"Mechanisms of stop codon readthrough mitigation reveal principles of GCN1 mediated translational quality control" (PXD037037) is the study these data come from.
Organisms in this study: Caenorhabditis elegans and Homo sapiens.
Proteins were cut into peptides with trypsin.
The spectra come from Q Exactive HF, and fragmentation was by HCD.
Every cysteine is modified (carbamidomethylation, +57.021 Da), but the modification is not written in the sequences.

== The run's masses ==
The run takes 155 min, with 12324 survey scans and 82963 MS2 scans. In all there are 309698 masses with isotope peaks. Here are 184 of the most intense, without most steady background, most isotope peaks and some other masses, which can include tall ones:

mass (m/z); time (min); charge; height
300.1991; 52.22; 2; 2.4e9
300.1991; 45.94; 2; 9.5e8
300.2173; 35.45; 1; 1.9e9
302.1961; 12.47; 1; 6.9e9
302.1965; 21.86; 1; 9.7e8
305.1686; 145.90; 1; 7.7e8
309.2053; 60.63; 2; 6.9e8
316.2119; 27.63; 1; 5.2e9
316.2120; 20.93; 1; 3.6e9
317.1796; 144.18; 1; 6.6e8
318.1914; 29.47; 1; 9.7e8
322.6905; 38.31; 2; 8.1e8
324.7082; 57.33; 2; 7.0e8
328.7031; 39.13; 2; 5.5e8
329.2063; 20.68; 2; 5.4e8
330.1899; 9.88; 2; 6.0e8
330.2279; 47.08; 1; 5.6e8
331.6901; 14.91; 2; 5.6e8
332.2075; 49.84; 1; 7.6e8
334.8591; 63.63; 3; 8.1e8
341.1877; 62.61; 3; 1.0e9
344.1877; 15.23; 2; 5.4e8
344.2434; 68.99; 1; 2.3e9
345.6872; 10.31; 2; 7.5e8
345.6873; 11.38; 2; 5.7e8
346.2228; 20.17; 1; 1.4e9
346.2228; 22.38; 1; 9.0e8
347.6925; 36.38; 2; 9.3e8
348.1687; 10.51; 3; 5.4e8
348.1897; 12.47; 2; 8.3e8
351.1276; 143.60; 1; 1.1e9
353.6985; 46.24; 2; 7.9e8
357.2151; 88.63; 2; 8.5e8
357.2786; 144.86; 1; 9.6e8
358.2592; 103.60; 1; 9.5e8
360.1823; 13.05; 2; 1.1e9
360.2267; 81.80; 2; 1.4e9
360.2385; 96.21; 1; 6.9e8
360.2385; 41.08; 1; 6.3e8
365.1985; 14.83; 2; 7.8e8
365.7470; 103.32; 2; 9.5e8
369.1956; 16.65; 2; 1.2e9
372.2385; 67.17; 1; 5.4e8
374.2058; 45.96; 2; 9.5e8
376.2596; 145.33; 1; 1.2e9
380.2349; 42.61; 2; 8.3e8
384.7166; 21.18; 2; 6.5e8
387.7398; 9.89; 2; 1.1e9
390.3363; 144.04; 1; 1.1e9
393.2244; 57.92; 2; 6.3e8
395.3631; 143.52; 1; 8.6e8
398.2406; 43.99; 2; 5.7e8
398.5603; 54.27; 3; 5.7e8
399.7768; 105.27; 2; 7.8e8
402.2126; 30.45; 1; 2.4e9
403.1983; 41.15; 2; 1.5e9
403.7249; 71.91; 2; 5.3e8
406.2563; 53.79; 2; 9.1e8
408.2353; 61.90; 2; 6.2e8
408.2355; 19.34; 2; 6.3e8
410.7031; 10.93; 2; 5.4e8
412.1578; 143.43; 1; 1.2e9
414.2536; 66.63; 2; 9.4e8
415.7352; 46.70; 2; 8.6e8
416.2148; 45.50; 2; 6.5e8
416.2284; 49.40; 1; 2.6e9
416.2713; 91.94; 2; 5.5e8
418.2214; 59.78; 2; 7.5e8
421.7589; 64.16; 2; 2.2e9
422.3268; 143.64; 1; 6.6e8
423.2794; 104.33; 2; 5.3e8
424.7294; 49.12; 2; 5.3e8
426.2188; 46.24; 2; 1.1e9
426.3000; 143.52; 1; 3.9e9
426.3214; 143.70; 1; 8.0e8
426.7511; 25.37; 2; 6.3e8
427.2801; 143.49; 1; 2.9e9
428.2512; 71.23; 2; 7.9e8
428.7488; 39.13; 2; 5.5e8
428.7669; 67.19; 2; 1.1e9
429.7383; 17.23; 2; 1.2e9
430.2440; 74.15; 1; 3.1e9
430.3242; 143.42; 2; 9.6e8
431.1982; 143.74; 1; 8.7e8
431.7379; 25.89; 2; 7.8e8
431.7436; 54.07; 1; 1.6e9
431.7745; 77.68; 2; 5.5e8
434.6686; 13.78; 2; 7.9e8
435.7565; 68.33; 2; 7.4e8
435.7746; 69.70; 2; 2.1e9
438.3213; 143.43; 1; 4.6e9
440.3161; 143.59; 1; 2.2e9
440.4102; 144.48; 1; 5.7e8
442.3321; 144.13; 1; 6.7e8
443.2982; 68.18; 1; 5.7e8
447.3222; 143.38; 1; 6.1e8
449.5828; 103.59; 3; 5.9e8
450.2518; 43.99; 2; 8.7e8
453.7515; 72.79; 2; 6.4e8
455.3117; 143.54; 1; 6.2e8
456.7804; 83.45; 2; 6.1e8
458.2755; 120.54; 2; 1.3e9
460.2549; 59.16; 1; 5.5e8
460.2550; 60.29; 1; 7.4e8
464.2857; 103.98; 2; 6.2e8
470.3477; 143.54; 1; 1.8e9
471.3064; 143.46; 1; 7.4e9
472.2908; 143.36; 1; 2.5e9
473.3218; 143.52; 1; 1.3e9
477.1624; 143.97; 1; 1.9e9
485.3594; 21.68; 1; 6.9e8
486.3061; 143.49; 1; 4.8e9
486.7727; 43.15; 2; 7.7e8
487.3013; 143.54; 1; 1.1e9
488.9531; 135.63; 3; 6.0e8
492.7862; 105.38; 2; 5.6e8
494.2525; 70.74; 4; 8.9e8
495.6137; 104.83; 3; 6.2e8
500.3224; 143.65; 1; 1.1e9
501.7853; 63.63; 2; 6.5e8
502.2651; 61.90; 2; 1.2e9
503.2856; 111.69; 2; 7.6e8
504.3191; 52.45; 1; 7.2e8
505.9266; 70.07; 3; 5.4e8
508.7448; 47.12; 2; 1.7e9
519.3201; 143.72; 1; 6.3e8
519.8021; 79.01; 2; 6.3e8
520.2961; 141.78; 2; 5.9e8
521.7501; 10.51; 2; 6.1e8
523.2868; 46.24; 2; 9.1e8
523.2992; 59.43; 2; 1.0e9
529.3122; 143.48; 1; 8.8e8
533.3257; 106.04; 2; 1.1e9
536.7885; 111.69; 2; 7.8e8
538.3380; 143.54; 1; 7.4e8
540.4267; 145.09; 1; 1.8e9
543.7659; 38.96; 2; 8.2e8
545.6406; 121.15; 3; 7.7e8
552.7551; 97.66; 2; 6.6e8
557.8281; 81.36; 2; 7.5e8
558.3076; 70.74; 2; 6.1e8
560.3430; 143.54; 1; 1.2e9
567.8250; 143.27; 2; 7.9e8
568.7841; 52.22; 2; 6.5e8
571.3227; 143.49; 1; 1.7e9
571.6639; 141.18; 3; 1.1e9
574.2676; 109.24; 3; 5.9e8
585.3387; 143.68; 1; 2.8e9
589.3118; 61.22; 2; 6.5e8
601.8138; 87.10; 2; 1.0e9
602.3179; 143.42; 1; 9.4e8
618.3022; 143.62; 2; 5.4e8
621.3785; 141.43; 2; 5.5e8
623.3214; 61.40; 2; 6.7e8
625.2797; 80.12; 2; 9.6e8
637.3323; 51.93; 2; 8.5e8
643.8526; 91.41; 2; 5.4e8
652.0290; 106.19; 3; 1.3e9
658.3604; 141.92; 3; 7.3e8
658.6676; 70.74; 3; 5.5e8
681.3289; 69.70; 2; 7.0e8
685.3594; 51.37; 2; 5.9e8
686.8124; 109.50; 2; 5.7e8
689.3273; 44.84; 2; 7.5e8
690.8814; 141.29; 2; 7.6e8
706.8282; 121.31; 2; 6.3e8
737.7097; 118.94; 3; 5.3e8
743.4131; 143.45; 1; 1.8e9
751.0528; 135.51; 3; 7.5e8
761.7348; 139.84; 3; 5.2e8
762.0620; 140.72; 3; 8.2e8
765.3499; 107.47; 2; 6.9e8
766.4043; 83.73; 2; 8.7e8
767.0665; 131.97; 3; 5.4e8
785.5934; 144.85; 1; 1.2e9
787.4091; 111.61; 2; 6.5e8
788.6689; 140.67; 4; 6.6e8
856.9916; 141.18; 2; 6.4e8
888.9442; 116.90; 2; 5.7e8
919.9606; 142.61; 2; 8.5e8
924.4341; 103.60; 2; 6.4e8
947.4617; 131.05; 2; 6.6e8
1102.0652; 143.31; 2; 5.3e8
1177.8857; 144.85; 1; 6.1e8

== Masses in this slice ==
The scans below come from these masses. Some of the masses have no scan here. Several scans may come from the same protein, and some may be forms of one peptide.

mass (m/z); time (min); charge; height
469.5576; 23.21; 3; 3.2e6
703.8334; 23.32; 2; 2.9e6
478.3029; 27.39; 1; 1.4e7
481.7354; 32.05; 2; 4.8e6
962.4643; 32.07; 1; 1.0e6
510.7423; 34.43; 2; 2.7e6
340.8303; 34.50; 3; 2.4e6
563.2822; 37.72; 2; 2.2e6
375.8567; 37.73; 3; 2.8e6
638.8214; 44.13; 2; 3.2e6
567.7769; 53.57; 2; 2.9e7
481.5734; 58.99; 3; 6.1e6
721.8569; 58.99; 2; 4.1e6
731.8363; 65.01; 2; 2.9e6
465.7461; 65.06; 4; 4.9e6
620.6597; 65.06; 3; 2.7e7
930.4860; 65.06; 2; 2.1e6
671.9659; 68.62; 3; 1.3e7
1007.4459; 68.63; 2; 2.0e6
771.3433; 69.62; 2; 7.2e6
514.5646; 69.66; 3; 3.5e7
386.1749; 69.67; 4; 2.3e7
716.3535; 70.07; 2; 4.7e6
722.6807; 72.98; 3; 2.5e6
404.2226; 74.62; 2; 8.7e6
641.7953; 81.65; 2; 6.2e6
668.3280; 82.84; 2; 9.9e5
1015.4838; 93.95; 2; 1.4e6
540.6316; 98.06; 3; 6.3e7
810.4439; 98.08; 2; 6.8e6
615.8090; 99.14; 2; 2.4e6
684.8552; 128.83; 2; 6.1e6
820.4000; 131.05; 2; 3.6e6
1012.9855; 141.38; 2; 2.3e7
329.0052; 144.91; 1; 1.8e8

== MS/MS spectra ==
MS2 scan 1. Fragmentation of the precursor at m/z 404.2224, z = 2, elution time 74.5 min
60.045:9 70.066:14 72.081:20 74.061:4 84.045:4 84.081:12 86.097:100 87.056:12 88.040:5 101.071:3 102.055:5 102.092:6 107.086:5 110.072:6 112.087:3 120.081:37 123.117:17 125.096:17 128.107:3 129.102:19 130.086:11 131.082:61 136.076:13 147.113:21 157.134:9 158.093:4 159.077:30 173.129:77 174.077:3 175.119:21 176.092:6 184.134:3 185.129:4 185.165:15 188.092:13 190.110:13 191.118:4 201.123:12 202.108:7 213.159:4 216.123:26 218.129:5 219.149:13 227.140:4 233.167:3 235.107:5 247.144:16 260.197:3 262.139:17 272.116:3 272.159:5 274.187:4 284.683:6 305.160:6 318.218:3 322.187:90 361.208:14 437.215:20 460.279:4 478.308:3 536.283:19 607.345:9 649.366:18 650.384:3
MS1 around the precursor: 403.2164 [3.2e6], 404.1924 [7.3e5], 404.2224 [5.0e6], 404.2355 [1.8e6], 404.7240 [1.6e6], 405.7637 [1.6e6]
Peak assignments:
60.05: a1
72.08: imm(V)
86.10: imm(L/I)
88.04: imm(D)
112.09: imm(R-NH3)
120.08: imm(F)
131.08: a2
157.13: internal-AL-CO
158.09: y1-NH3
159.08: b2
175.12: y1
185.13: internal-AL
185.17: internal-LV-CO
213.16: internal-LV
272.16: b3
305.16: y2-NH3
322.19: y2
437.22: y3
536.28: y4
649.37: y5
Matches:
  SALVDFR (98%)

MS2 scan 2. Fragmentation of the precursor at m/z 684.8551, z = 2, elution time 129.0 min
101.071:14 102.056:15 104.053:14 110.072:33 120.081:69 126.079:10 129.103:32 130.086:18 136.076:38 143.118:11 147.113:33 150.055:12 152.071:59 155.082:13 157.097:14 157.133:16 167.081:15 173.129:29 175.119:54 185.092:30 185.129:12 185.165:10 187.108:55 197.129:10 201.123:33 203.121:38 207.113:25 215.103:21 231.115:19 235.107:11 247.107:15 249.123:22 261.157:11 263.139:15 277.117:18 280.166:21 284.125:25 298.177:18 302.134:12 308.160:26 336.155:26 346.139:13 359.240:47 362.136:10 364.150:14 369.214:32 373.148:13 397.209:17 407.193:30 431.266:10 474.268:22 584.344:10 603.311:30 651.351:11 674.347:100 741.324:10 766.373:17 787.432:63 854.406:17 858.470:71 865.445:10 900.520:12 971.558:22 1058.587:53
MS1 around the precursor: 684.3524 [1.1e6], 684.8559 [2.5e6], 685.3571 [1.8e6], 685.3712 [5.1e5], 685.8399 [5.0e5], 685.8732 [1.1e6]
Peak assignments:
104.05: imm(M)
129.10: y1-H2O
130.09: y1-NH3
136.08: imm(Y)
147.11: y1
187.11: a2
201.12: y2-NH3
215.10: b2
284.13: b3-H2O
302.13: b3
397.21: b4-H2O
741.32: y6
854.41: y7
Matches:
  DVSLVLNYDMAK picked at isotope +1 (70%)
  something else (30%)

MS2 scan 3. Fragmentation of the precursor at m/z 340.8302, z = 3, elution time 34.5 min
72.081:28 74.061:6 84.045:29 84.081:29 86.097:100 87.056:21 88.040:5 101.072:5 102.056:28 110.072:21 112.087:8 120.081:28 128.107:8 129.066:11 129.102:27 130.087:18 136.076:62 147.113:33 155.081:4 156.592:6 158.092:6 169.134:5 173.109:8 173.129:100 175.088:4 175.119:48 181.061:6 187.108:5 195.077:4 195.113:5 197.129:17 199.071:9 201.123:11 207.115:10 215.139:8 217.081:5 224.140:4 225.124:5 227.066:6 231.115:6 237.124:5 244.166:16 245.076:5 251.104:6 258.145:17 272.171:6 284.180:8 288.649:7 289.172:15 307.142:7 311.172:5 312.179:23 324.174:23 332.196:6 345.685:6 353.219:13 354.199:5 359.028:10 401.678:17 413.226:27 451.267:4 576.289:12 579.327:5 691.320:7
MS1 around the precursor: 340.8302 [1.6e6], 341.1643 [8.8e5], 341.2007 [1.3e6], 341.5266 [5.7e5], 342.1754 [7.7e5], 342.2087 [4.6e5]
Peak assignments:
74.06: imm(T)
84.05: imm(E-H2O)
86.10: imm(L/I)
88.04: imm(D)
102.06: imm(E)
110.07: imm(H)
112.09: imm(R-NH3)
136.08: imm(Y)
156.59: y2++
158.09: y1-NH3
173.13: a2
175.12: y1
201.12: b2
207.12: y3++
217.08: internal-ED-CO
227.07: internal-ED-H2O
245.08: internal-ED
288.65: y4++
312.18: y2
401.68: y6-H2O++
413.23: y3
576.29: y4
691.32: y5
Matches:
  SIEDYTHR (99%)

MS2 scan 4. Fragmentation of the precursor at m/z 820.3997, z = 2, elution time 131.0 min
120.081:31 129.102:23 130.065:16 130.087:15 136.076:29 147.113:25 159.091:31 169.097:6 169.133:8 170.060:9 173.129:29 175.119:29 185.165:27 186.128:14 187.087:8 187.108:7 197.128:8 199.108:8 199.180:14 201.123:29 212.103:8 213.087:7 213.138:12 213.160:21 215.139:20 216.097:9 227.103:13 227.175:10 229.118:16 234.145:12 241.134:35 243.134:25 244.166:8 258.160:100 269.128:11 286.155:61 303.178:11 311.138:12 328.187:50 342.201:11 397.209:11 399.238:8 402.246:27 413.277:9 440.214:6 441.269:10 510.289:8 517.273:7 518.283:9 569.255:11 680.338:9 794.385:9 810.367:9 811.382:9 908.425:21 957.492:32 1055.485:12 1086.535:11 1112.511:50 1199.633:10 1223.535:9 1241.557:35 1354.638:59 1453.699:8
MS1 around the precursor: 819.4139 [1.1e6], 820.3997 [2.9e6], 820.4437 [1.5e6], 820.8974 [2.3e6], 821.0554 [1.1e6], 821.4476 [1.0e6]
Peak assignments:
120.08: imm(F)
136.08: imm(Y)
159.09: imm(W)
175.12: y1
185.17: internal-VL-CO
213.16: internal-VL
215.14: internal-LE-CO
243.13: internal-LE
258.16: a2
286.16: b2
303.18: y2
342.20: internal-VLE
399.24: b3
402.25: y3
517.27: y4
680.34: y5
794.39: y6
908.43: y7
1055.49: y8
1112.51: y9
1223.54: y10-H2O
1241.56: y10
1354.64: y11
1453.70: y12
Matches:
  WVLEGFNNYDVQR (99%)

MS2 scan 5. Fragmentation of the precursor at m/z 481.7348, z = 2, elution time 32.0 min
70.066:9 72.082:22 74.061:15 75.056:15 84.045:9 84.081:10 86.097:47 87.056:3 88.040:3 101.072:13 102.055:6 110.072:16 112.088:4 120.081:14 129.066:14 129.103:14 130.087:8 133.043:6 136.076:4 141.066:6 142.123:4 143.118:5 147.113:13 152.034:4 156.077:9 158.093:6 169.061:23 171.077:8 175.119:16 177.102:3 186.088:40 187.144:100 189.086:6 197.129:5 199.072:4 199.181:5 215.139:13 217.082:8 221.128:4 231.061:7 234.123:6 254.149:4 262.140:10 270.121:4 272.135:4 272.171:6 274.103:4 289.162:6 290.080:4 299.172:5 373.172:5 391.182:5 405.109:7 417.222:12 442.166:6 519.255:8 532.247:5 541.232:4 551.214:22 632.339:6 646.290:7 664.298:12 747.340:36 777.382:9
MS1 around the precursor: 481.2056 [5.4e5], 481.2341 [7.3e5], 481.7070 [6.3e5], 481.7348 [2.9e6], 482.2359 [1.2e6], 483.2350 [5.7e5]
Peak assignments:
84.05: imm(E-H2O)
84.08: imm(K-NH3)
86.10: imm(L/I)
88.04: imm(D)
101.07: imm(Q)
102.06: imm(E)
129.10: y1-H2O
130.09: y1-NH3
133.04: imm(C(cam))
147.11: y1
158.09: a2
169.06: b2-NH3
186.09: b2
262.14: y2
299.17: b3
373.17: y3-H2O
391.18: y3
405.11: internal-CED
551.21: y4
646.29: y5-H2O
664.30: y5
777.38: y6
Matches:
  GQLICEDK (99%)

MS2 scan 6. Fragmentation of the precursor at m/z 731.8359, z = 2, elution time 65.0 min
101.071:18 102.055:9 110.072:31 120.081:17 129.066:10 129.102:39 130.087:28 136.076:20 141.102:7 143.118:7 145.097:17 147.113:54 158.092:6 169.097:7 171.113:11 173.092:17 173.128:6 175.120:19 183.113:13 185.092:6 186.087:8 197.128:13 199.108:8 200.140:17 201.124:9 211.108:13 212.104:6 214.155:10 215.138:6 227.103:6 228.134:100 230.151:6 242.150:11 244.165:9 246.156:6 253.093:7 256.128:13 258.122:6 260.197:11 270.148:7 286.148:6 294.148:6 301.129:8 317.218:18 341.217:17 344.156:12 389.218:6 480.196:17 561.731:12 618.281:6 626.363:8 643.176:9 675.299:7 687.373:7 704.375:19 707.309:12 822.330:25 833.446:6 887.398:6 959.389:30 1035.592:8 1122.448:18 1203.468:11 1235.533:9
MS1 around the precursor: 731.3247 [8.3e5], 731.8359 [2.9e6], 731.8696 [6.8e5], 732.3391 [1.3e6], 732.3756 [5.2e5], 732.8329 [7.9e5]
Peak assignments:
110.07: imm(H)
129.10: y1-H2O
130.09: y1-NH3
136.08: imm(Y)
143.12: internal-GI-CO
147.11: y1
171.11: internal-GI
200.14: a2
211.11: b2-NH3
228.13: b2
253.09: internal-HD
260.20: y2
301.13: internal-YH
317.22: y3
341.22: b3
480.20: y8++
561.73: y9++
618.28: y10++
675.30: y11++
707.31: y6
822.33: y7
959.39: y8
1122.45: y9
1203.47: b10
1235.53: y10
Matches:
  INIYHDCDDGIK (95%)

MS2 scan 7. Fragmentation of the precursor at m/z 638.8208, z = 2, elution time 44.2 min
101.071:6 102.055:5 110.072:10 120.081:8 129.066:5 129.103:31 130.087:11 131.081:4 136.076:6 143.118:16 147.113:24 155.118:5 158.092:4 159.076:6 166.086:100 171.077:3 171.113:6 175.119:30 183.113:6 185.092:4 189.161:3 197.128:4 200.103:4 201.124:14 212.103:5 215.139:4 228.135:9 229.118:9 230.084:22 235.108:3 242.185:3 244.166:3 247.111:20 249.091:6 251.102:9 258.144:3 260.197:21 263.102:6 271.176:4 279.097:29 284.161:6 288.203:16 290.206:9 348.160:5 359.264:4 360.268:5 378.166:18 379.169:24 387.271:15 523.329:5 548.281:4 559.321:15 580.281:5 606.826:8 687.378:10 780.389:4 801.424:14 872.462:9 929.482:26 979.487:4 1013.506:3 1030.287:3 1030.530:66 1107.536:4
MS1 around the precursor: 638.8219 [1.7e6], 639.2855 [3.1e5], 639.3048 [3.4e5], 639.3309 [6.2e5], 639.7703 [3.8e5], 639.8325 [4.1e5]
Peak assignments:
101.07: imm(Q)
158.09: y1-NH3
175.12: y1
183.11: b2-CH4SO
247.11: b2
271.18: y2-NH3
284.16: b3-CH4SO
288.20: y2
348.16: b3
387.27: y3
559.32: y5
580.28: y11-H2O++
606.83: parent-CH4SO++
687.38: y6
801.42: y7
872.46: y8
929.48: y9
1013.51: y10-NH3
1030.53: y10
Matches:
  VM(+15.99)TGANQGDVLR (99%)

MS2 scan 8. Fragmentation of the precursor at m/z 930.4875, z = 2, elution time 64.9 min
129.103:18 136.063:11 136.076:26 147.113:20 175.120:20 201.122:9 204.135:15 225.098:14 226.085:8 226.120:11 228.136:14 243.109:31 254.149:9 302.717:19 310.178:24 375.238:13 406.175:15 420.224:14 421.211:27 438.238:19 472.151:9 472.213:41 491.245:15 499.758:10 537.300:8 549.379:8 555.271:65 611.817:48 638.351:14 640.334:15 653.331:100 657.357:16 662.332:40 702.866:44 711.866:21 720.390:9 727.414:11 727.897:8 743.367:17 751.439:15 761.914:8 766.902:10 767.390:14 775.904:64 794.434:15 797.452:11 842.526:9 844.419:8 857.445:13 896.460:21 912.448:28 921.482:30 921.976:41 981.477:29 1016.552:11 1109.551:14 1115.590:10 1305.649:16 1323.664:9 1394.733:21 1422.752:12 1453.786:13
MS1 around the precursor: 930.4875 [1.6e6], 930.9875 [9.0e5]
Peak assignments:
129.10: y1-H2O
136.08: imm(Y)
147.11: y1
201.12: internal-SL
228.14: internal-VQ
310.18: y2
420.22: y3-H2O
421.21: y3-NH3
438.24: y3
472.21: b4
491.25: b9++
537.30: y4
555.27: b10++
611.82: b11++
638.35: y5
653.33: b12-H2O++
662.33: b12++
702.87: b13-H2O++
711.87: b13++
743.37: b7
751.44: y6
766.90: b14-H2O++
767.39: b14-NH3++
775.90: b14++
844.42: b8
857.45: b15++
921.48: parent-H2O++
921.98: parent-NH3++
981.48: b9
1016.55: y8
1109.55: b10
1305.65: b12-H2O
1323.66: b12
1422.75: b13
Matches:
  RAEDSLATHQLTVQYK (99%)

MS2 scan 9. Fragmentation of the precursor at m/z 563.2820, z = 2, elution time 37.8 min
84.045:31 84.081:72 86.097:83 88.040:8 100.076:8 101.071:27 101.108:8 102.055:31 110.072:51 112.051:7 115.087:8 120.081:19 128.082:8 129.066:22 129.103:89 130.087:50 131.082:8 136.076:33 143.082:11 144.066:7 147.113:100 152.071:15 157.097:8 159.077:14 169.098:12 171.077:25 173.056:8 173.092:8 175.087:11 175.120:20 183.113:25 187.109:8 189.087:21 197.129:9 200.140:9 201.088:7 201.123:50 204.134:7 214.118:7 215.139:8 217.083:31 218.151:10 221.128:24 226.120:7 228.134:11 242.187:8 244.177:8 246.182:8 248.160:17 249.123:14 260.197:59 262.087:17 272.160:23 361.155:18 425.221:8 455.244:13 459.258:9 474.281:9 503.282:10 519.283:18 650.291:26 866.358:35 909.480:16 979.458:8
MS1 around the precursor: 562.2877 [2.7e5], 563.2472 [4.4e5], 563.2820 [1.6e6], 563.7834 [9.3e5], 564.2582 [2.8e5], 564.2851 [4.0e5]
Peak assignments:
84.08: imm(K-NH3)
86.10: imm(L/I)
88.04: imm(D)
101.11: imm(K)
120.08: imm(F)
129.10: y1-H2O
130.09: y1-NH3
147.11: y1
189.09: a2
217.08: b2
242.19: y2-H2O
260.20: y2
455.24: y8++
866.36: b8
909.48: y8
979.46: b9
Matches:
  TDSSGRFDLK (90%)

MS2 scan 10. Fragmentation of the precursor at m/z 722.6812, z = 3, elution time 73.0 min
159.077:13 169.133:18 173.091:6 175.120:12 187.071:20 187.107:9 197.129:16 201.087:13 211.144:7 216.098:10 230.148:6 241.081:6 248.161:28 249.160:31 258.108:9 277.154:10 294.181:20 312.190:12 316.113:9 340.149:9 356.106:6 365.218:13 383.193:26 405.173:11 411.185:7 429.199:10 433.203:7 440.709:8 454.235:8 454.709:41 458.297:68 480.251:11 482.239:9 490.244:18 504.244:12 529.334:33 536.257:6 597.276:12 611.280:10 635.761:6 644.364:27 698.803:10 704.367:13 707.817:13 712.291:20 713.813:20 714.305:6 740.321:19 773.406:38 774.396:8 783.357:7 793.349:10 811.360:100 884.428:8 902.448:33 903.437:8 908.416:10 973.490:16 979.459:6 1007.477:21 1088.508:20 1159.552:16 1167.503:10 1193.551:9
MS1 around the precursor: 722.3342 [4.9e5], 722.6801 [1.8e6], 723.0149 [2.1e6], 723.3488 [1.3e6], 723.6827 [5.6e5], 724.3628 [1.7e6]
Peak assignments:
159.08: internal-SA
169.13: internal-PV-CO
173.09: internal-EA-CO
187.07: internal-AD
187.11: b2
197.13: internal-PV
201.09: internal-EA
211.14: internal-PL
230.15: y2-H2O
248.16: y2
258.11: internal-ADA
294.18: internal-PLT-H2O
312.19: internal-PLT
316.11: internal-DAE
383.19: internal-PVAD
454.71: b9++
458.30: y4
482.24: b5
504.24: b10++
529.33: y5
597.28: b12++
611.28: b6
644.36: y6
740.32: b7
773.41: y7
793.35: b8-H2O
811.36: b8
884.43: y8-H2O
902.45: y8
908.42: b9
973.49: y9
1007.48: b10
1088.51: y10
1159.55: y11
1193.55: b12
Matches:
  VSSAHEEAPVADAEEDAPLTK (99%)

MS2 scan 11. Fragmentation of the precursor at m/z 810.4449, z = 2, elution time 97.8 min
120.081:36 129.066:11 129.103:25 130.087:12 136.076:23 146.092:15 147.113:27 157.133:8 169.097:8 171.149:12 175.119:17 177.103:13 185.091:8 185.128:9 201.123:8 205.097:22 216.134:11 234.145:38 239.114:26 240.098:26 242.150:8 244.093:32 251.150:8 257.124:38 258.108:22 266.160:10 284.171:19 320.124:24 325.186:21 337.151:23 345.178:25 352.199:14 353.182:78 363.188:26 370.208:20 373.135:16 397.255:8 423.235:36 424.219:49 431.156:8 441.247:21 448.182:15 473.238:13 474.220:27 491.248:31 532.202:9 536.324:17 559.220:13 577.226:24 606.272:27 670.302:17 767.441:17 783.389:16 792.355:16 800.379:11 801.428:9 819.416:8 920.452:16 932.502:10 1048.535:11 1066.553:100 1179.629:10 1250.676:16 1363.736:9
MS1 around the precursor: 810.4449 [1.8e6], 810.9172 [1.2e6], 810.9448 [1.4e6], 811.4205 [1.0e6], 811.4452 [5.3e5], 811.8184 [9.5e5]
Peak assignments:
129.10: y1-H2O
130.09: y1-NH3
147.11: y1
157.13: internal-IA-CO
185.09: internal-PS
185.13: internal-IA
239.11: b2-H2O
240.10: b2-NH3
242.15: internal-QI
251.15: internal-IH
257.12: b2
266.16: y2-H2O
284.17: y2
352.20: b3-H2O
353.18: b3-NH3
370.21: b3
397.26: y3
423.24: b4-H2O
424.22: b4-NH3
441.25: b4
536.32: b5-H2O
767.44: y7
801.43: parent-H2O++
1048.54: y10-H2O
1066.55: y10
1179.63: y11
1250.68: y12
Matches:
  QQIAIPSDGIAEIHK (99%)

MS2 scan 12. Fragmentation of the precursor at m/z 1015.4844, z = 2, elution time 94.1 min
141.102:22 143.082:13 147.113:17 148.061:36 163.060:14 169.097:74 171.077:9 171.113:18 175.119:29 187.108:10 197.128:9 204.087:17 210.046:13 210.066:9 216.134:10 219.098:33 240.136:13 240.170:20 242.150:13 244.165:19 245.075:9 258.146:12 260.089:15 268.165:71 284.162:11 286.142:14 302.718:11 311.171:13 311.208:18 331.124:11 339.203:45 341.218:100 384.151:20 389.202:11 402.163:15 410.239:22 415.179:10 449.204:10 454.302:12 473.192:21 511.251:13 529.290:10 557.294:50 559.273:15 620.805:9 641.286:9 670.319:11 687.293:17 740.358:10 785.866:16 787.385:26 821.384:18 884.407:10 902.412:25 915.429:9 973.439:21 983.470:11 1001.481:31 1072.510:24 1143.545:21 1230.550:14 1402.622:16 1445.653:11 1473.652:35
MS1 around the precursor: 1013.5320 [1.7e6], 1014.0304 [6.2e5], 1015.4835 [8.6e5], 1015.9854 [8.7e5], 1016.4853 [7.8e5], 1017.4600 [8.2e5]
Peak assignments:
148.06: y1
216.13: b2
219.10: y2
240.14: internal-APA
242.15: internal-VAA
260.09: internal-SGD
268.17: internal-PAV
286.14: internal-DVA
331.12: internal-ASGD
339.20: internal-APAV
389.20: y4
410.24: internal-PAVAA
557.29: y6
559.27: b5
785.87: b16++
787.39: b7
821.38: b17++
884.41: b8-H2O
902.41: b8
983.47: b9-H2O
1001.48: b9
1072.51: b10
1143.55: b11
1402.62: b14
1473.65: b15
Matches:
  SKVEDEVDVAASGDAPAVAAE (99%)

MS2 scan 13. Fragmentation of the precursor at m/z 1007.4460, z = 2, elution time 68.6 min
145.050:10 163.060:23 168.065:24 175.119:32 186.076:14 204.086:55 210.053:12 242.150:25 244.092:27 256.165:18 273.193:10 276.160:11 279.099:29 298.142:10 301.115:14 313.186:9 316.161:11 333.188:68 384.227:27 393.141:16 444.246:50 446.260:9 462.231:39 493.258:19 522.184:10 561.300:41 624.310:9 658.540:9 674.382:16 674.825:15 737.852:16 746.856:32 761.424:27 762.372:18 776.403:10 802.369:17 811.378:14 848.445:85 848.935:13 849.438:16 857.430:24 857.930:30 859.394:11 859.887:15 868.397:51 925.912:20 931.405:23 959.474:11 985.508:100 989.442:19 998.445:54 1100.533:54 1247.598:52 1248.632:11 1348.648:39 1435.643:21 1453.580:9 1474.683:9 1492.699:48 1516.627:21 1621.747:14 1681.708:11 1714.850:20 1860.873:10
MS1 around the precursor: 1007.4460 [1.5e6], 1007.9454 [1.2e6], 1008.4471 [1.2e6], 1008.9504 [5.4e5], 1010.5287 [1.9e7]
Peak assignments:
175.12: y1
244.09: internal-NE
279.10: b2
301.12: internal-NEG
316.16: y3-NH3
333.19: y3
393.14: b3
462.23: y4
493.26: y9++
522.18: b4
561.30: y5
624.31: y11++
674.38: y6
674.83: y12++
737.85: y14-H2O++
746.86: y14++
761.42: y7
802.37: y15-H2O++
811.38: y15++
848.45: y8
859.39: y16-H2O++
859.89: y16-NH3++
868.40: y16++
925.91: y17++
985.51: y9
998.45: parent-H2O++
1100.53: y10
1247.60: y11
1348.65: y12
1453.58: b13
1474.68: y14-H2O
1492.70: y14
1621.75: y15
1681.71: b15
Matches:
  YDNEGSTFDHSSIVEGTR (99%)

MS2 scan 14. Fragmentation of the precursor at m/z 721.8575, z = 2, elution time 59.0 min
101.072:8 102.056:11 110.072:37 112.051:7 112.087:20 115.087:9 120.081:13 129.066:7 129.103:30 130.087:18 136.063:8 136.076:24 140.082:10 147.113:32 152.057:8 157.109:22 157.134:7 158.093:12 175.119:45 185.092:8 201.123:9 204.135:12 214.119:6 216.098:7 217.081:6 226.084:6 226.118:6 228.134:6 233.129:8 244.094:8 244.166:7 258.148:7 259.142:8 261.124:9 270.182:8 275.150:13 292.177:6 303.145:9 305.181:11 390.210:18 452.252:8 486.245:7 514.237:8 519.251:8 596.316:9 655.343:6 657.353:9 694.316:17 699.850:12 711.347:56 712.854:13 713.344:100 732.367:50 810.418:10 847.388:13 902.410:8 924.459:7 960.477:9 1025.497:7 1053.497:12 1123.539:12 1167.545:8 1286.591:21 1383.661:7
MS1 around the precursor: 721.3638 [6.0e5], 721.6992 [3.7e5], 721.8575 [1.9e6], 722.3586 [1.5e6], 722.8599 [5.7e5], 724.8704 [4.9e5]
Peak assignments:
102.06: imm(E)
112.09: imm(R-NH3)
136.08: imm(Y)
157.11: y1-H2O
158.09: y1-NH3
175.12: y1
214.12: internal-VN
216.10: internal-NT
226.08: internal-NE-H2O
244.09: internal-NE
259.14: y2-NH3
292.18: a2
303.15: b2-NH3
390.21: y3
519.25: y4
596.32: b4
694.32: b5-NH3
711.35: b5
712.85: parent-H2O++
713.34: parent-NH3++
732.37: y6
810.42: b6
847.39: y7
924.46: b7
960.48: y8
1053.50: b8
1123.54: y9
1167.55: b9
1286.59: y10
Matches:
  RYYIDVNENTR (99%)

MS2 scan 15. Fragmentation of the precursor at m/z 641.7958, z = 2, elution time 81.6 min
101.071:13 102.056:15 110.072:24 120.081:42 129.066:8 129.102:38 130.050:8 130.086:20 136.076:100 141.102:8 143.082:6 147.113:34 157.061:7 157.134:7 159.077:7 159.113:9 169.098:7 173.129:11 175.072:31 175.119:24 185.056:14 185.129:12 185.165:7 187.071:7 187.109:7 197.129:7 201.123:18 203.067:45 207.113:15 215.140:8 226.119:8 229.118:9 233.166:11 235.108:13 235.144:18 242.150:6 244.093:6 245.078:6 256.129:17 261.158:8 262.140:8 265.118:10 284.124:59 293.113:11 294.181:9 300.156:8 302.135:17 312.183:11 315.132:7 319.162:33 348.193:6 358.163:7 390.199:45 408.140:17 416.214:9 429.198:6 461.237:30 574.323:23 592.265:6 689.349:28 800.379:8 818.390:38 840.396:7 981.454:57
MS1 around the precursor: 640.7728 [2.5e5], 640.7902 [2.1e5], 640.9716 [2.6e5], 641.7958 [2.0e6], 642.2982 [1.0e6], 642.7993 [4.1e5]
Peak assignments:
101.07: internal-AG-CO
102.06: imm(E)
129.07: internal-AG
129.10: y1-H2O
130.09: y1-NH3
136.08: imm(Y)
143.08: internal-AA
147.11: y1
157.13: internal-LA-CO
159.11: internal-SV-CO
169.10: internal-SV-H2O
175.07: a2
185.06: b2-H2O
185.13: internal-LA
187.11: internal-SV
201.12: internal-DL-CO
203.07: b2
229.12: internal-DL
244.09: internal-AGD
245.08: internal-ED
262.14: y2
265.12: internal-YE-CO
284.12: b3-H2O
293.11: internal-YE
300.16: internal-DLA
302.14: b3
315.13: internal-AAGD
319.16: y3
358.16: internal-EDL
390.20: y4
408.14: internal-YED
429.20: internal-EDLA
461.24: y5
574.32: y6
689.35: y7
800.38: y8-H2O
818.39: y8
981.45: y9
Matches:
  DSVYEDLAAGDK (99%)

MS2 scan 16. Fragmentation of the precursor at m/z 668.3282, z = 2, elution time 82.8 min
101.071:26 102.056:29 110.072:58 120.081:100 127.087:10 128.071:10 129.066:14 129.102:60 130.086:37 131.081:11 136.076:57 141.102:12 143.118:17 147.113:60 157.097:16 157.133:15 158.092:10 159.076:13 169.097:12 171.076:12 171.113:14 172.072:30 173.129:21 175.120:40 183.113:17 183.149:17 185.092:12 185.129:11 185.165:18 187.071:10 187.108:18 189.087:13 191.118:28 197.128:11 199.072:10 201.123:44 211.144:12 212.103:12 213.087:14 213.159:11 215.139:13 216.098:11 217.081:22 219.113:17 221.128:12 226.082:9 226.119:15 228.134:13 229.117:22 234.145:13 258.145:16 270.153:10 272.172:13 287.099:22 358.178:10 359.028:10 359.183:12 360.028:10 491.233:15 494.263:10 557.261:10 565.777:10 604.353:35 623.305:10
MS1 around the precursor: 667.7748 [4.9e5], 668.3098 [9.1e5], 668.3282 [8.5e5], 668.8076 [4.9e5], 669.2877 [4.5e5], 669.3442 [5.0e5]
Peak assignments:
101.07: imm(Q)
102.06: imm(E)
129.10: y1-H2O
130.09: y1-NH3
147.11: y1
201.12: a2
229.12: b2
234.15: y2
494.26: y4
623.31: y5
Matches:
  IDENQLEM(+15.99)LSK (75%)
  something else (25%)

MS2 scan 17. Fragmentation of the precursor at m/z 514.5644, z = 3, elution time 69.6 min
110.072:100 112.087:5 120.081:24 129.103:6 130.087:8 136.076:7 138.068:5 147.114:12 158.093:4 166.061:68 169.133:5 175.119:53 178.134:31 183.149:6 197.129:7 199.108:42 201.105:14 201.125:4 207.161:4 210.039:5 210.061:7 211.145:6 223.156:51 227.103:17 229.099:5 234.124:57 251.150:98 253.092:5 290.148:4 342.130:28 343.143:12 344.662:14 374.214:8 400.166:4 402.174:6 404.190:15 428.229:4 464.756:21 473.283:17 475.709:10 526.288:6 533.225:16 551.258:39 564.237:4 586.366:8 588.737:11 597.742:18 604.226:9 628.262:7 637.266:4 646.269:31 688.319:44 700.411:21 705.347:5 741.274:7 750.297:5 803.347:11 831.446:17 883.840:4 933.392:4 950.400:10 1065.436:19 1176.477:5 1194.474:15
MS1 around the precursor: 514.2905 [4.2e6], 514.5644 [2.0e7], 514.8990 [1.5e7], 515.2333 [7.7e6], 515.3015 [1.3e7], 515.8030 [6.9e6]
Peak assignments:
110.07: imm(H)
112.09: imm(R-NH3)
120.08: imm(F)
158.09: y1-NH3
175.12: y1
199.11: internal-PE-CO
223.16: a2
227.10: internal-PE
251.15: b2
253.09: internal-DH
290.15: y2
342.13: internal-PED
344.66: y5++
402.17: y6++
404.19: y3
475.71: y7++
533.23: y8++
551.26: y4
588.74: y9-H2O++
597.74: y9++
604.23: internal-PEDFD
637.27: y10-H2O++
646.27: y10++
688.32: y5
803.35: y6
933.39: y7-NH3
950.40: y7
1065.44: y8
1176.48: y9-H2O
1194.47: y9
Matches:
  LHPEDFDHFNDR (99%)

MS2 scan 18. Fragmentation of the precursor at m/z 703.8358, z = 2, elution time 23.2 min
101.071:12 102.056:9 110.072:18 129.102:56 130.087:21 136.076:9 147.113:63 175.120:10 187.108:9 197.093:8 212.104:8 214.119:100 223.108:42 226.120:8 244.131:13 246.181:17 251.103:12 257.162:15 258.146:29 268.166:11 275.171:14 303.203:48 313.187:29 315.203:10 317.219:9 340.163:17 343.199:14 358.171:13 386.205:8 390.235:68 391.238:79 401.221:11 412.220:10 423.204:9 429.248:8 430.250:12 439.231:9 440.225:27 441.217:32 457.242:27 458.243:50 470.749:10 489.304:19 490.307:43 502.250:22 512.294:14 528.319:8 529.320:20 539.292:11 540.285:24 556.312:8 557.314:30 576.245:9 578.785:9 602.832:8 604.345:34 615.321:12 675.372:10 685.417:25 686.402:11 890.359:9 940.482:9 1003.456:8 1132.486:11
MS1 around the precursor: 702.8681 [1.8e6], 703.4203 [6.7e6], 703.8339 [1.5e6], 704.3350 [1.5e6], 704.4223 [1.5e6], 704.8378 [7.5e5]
Peak assignments:
101.07: imm(Q)
102.06: imm(E)
110.07: imm(H)
129.10: y1-H2O
130.09: y1-NH3
136.08: imm(Y)
147.11: y1
223.11: a2
251.10: b2
257.16: y2-H2O
258.15: y2-NH3
275.17: y2
386.21: y3-H2O
470.75: y8++
578.79: y10++
675.37: y6
890.36: b8
940.48: y8
1003.46: b9
1132.49: b10
Matches:
  SYSEHQSALEQK (99%)

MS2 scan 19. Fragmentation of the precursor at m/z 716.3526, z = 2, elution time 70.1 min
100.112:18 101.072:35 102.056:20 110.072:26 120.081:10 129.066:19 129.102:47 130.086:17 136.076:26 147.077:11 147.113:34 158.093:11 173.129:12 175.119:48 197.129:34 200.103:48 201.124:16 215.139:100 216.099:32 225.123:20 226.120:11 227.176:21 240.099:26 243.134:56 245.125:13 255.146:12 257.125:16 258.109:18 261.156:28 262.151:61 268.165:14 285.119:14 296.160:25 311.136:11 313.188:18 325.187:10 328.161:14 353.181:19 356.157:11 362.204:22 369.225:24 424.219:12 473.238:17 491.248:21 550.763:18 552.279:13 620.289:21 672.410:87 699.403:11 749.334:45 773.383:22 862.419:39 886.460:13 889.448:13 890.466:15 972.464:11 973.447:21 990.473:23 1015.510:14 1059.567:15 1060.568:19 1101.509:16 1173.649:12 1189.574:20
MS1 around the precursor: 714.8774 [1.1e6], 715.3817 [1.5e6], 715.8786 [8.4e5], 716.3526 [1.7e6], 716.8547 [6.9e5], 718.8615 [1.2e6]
Peak assignments:
101.07: imm(Q)
102.06: a1
129.10: y1-H2O
130.09: y1-NH3
147.11: y1
215.14: a2
225.12: b2-H2O
243.13: b2
261.16: y2
296.16: b3-H2O
313.19: internal-LAQ
328.16: internal-AQQ
362.20: y3
424.22: b4-H2O
473.24: y4-H2O
491.25: y4
550.76: y9-H2O++
552.28: b5-H2O
620.29: y5
749.33: y6
862.42: y7
972.46: y8-H2O
973.45: y8-NH3
990.47: y8
1101.51: y9-NH3
1189.57: y10
Matches:
  ELAQQIEEETNK (99%)

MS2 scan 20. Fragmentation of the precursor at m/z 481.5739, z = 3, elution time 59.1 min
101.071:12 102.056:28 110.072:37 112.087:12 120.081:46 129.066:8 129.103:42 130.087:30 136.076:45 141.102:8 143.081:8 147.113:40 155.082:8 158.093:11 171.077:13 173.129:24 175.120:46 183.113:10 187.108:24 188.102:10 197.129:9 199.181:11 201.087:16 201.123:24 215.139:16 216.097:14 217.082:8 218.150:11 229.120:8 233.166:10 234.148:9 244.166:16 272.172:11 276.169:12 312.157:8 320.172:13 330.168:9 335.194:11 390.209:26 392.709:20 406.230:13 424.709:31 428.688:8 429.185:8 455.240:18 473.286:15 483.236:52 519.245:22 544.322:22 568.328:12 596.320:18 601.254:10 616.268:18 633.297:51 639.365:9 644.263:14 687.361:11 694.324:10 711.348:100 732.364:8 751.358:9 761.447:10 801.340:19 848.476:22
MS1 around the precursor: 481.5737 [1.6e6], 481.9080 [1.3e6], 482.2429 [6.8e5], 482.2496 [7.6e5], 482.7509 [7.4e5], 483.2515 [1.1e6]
The same neutral mass as scan 14, at another charge and at about the same time. Shared peaks include scan 14's b4, b5, y1, y3 and y6.
Peak assignments:
102.06: imm(E)
112.09: imm(R-NH3)
136.08: imm(Y)
158.09: y1-NH3
175.12: y1
276.17: y2
320.17: b2
390.21: y3
455.24: a3
483.24: b3
568.33: a4
596.32: b4
616.27: y5-NH3
633.30: y5
694.32: b5-NH3
711.35: b5
732.36: y6
Matches:
  RYYIDVNENTR (99%)

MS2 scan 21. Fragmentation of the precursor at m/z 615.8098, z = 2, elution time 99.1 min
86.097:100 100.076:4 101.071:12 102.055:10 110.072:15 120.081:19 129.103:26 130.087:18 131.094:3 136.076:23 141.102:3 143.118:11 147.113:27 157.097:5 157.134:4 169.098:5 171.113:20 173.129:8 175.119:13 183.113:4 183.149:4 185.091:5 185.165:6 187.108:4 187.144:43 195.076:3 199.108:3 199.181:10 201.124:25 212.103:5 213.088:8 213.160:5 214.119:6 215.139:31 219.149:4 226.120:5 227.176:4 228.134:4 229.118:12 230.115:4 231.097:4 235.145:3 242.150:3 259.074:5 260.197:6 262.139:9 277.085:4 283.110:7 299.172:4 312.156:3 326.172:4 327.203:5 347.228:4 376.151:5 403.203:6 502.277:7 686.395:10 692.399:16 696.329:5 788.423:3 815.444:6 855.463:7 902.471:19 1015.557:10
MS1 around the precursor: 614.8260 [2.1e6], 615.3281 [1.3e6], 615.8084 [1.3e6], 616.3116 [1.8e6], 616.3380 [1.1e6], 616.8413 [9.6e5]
Peak assignments:
86.10: imm(L/I)
102.06: imm(E)
120.08: imm(F)
129.10: y1-H2O
130.09: y1-NH3
136.08: imm(Y)
147.11: y1
201.12: a2
229.12: b2
260.20: y2
312.16: b3-CH4SO
347.23: y3
376.15: b3
692.40: y6
855.46: y7
Matches:
  VEM(+15.99)YPTFSIK (99%)

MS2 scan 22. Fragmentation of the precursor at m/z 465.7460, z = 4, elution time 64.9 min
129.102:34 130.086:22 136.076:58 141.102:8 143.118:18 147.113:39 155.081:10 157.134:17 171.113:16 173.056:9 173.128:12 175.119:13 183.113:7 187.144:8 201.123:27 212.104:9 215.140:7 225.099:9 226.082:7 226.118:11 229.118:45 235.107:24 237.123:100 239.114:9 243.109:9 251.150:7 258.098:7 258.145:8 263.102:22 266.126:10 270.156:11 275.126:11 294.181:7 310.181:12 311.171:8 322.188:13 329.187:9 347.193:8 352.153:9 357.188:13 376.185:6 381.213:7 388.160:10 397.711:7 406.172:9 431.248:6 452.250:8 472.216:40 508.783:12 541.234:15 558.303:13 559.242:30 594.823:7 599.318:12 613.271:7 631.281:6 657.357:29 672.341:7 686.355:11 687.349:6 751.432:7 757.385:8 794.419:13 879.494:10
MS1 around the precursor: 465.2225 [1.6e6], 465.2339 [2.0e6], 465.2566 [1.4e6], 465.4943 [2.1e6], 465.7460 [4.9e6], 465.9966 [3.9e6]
The same neutral mass as scan 8, in a different charge state and at about the same time. The peaks in common include scan 8's b4, y1, y2 and y6.
Peak assignments:
129.10: y1-H2O
130.09: y1-NH3
136.08: imm(Y)
147.11: y1
310.18: y2
311.17: y5-NH3++
329.19: a3
357.19: b3
431.25: y7-H2O++
472.22: b4
508.78: y8++
541.23: b5-H2O
559.24: b5
594.82: y10++
672.34: b6
686.36: y12-NH3++
751.43: y6
879.49: y7
Matches:
  RAEDSLATHQLTVQYK (99%)
Likely also present: GDASFASFK (2+), giving b2 173.06, y2 294.18, y3 381.21, y4 452.25, y5 599.32, y7 757.39

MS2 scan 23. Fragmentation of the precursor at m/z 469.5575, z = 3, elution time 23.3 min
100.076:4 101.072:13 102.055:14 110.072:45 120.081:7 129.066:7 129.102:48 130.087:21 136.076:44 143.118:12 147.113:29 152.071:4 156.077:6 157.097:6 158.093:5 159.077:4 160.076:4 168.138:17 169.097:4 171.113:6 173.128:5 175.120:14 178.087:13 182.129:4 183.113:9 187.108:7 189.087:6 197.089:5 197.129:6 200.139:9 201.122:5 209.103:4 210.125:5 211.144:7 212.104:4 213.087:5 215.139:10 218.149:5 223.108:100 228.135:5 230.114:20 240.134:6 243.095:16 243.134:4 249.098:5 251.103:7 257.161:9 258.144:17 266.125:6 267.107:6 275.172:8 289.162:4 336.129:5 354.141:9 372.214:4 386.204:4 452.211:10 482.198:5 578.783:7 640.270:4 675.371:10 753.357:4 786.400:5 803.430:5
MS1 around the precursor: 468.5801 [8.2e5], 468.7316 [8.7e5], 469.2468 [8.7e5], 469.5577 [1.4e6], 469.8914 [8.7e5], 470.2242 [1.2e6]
Same neutral mass as scan 18, in a different charge state and at about the same time. Shared peaks include scan 18's b2, y1, y2, y6 and y10++.
Peak assignments:
101.07: imm(Q)
102.06: imm(E)
110.07: imm(H)
129.10: y1-H2O
130.09: y1-NH3
136.08: imm(Y)
147.11: y1
159.08: internal-SA
215.14: internal-LE-CO
223.11: a2
243.13: internal-LE
249.10: internal-EH-H2O
251.10: b2
257.16: y2-H2O
258.14: y2-NH3
266.13: internal-HQ
267.11: internal-EH
275.17: y2
336.13: internal-SEH-H2O
354.14: internal-SEH
386.20: y3-H2O
482.20: internal-SEHQ
578.78: y10++
675.37: y6
786.40: y7-NH3
803.43: y7
Matches:
  SYSEHQSALEQK (90%)

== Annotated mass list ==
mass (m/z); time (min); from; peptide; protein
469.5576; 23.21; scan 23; SYSEHQSALEQK; cup-4
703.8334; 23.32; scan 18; SYSEHQSALEQK; cup-4
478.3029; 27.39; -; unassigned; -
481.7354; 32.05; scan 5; GQLICEDK; ttr-8
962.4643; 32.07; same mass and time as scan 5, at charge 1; GQLICEDK; ttr-8
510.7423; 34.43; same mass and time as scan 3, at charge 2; SIEDYTHR; ddx-23
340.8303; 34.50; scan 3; SIEDYTHR; ddx-23
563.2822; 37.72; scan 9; TDSSGRFDLK; ttr-8
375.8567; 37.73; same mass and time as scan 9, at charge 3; TDSSGRFDLK; ttr-8
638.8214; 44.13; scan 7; VM(+15.99)TGANQGDVLR; rpa-2
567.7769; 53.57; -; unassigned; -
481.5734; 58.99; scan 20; RYYIDVNENTR; plp-1
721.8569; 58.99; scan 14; RYYIDVNENTR; plp-1
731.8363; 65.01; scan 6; INIYHDCDDGIK; ttr-8
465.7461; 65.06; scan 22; RAEDSLATHQLTVQYK; plp-1
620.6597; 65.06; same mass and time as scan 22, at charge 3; RAEDSLATHQLTVQYK; plp-1
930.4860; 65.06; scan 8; RAEDSLATHQLTVQYK; plp-1
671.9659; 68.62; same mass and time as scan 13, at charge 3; YDNEGSTFDHSSIVEGTR; rpa-2
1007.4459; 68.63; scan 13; YDNEGSTFDHSSIVEGTR; rpa-2
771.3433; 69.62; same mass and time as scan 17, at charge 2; LHPEDFDHFNDR; nduc-2
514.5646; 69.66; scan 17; LHPEDFDHFNDR; nduc-2
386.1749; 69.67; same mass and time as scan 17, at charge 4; LHPEDFDHFNDR; nduc-2
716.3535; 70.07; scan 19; ELAQQIEEETNK; ddx-23
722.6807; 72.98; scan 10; VSSAHEEAPVADAEEDAPLTK; T28D9.1
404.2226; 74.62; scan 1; SALVDFR; plp-1
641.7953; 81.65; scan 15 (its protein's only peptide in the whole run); DSVYEDLAAGDK; Variable outer membrane protein (Q19288) (rests on one peptide)
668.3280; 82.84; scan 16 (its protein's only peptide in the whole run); IDENQLEM(+15.99)LSK (uncertain); Myb-binding protein 1A-like protein (Q21649), if the peptide is right (rests on one peptide)
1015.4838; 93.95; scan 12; SKVEDEVDVAASGDAPAVAAE; T28D9.1
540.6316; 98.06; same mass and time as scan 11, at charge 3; QQIAIPSDGIAEIHK; plp-1
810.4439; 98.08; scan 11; QQIAIPSDGIAEIHK; plp-1
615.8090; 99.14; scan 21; VEM(+15.99)YPTFSIK; cup-4
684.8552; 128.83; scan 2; DVSLVLNYDMAK picked at isotope +1 (uncertain); ddx-23, if the peptide is right
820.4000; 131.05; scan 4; WVLEGFNNYDVQR; C05C8.1
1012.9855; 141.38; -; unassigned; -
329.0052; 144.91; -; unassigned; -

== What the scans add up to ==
- Scans 1, 8, 11, 14, 20 and 22: 4 peptides of Transcriptional activator plp-1 (plp-1, Q94230). These scans cover residues 12-38, 131-145 and 208-214 of its 226 residues.
- Scans 3 and 19: 2 peptides of Probable ATP-dependent RNA helicase DDX23 (ddx-23, Q95QN2). These scans cover residues 389-400 and 653-660 of its 730 residues. Scan 2 may belong here too.
- Scans 5, 6 and 9: 3 peptides of Transthyretin-like family protein (ttr-8, Q95Y93). These scans cover residues 27-34, 60-69 and 82-93 of its 138 residues.
- Scans 7 and 13: 2 peptides of Replication protein A C-terminal domain-containing protein (rpa-2, Q95Y97). These scans cover residues 104-121 and 216-227 of its 288 residues.
- Scans 10 and 12: 2 peptides of Uncharacterized protein T28D9.1 (T28D9.1, Q10020). These scans cover residues 87-107 and 109-129 of its 129 residues.
- Scans 18, 21 and 23: 2 peptides of Acetylcholine receptor-like protein cup-4 (cup-4, P34271). These scans cover residues 43-54 and 166-175 of its 433 residues.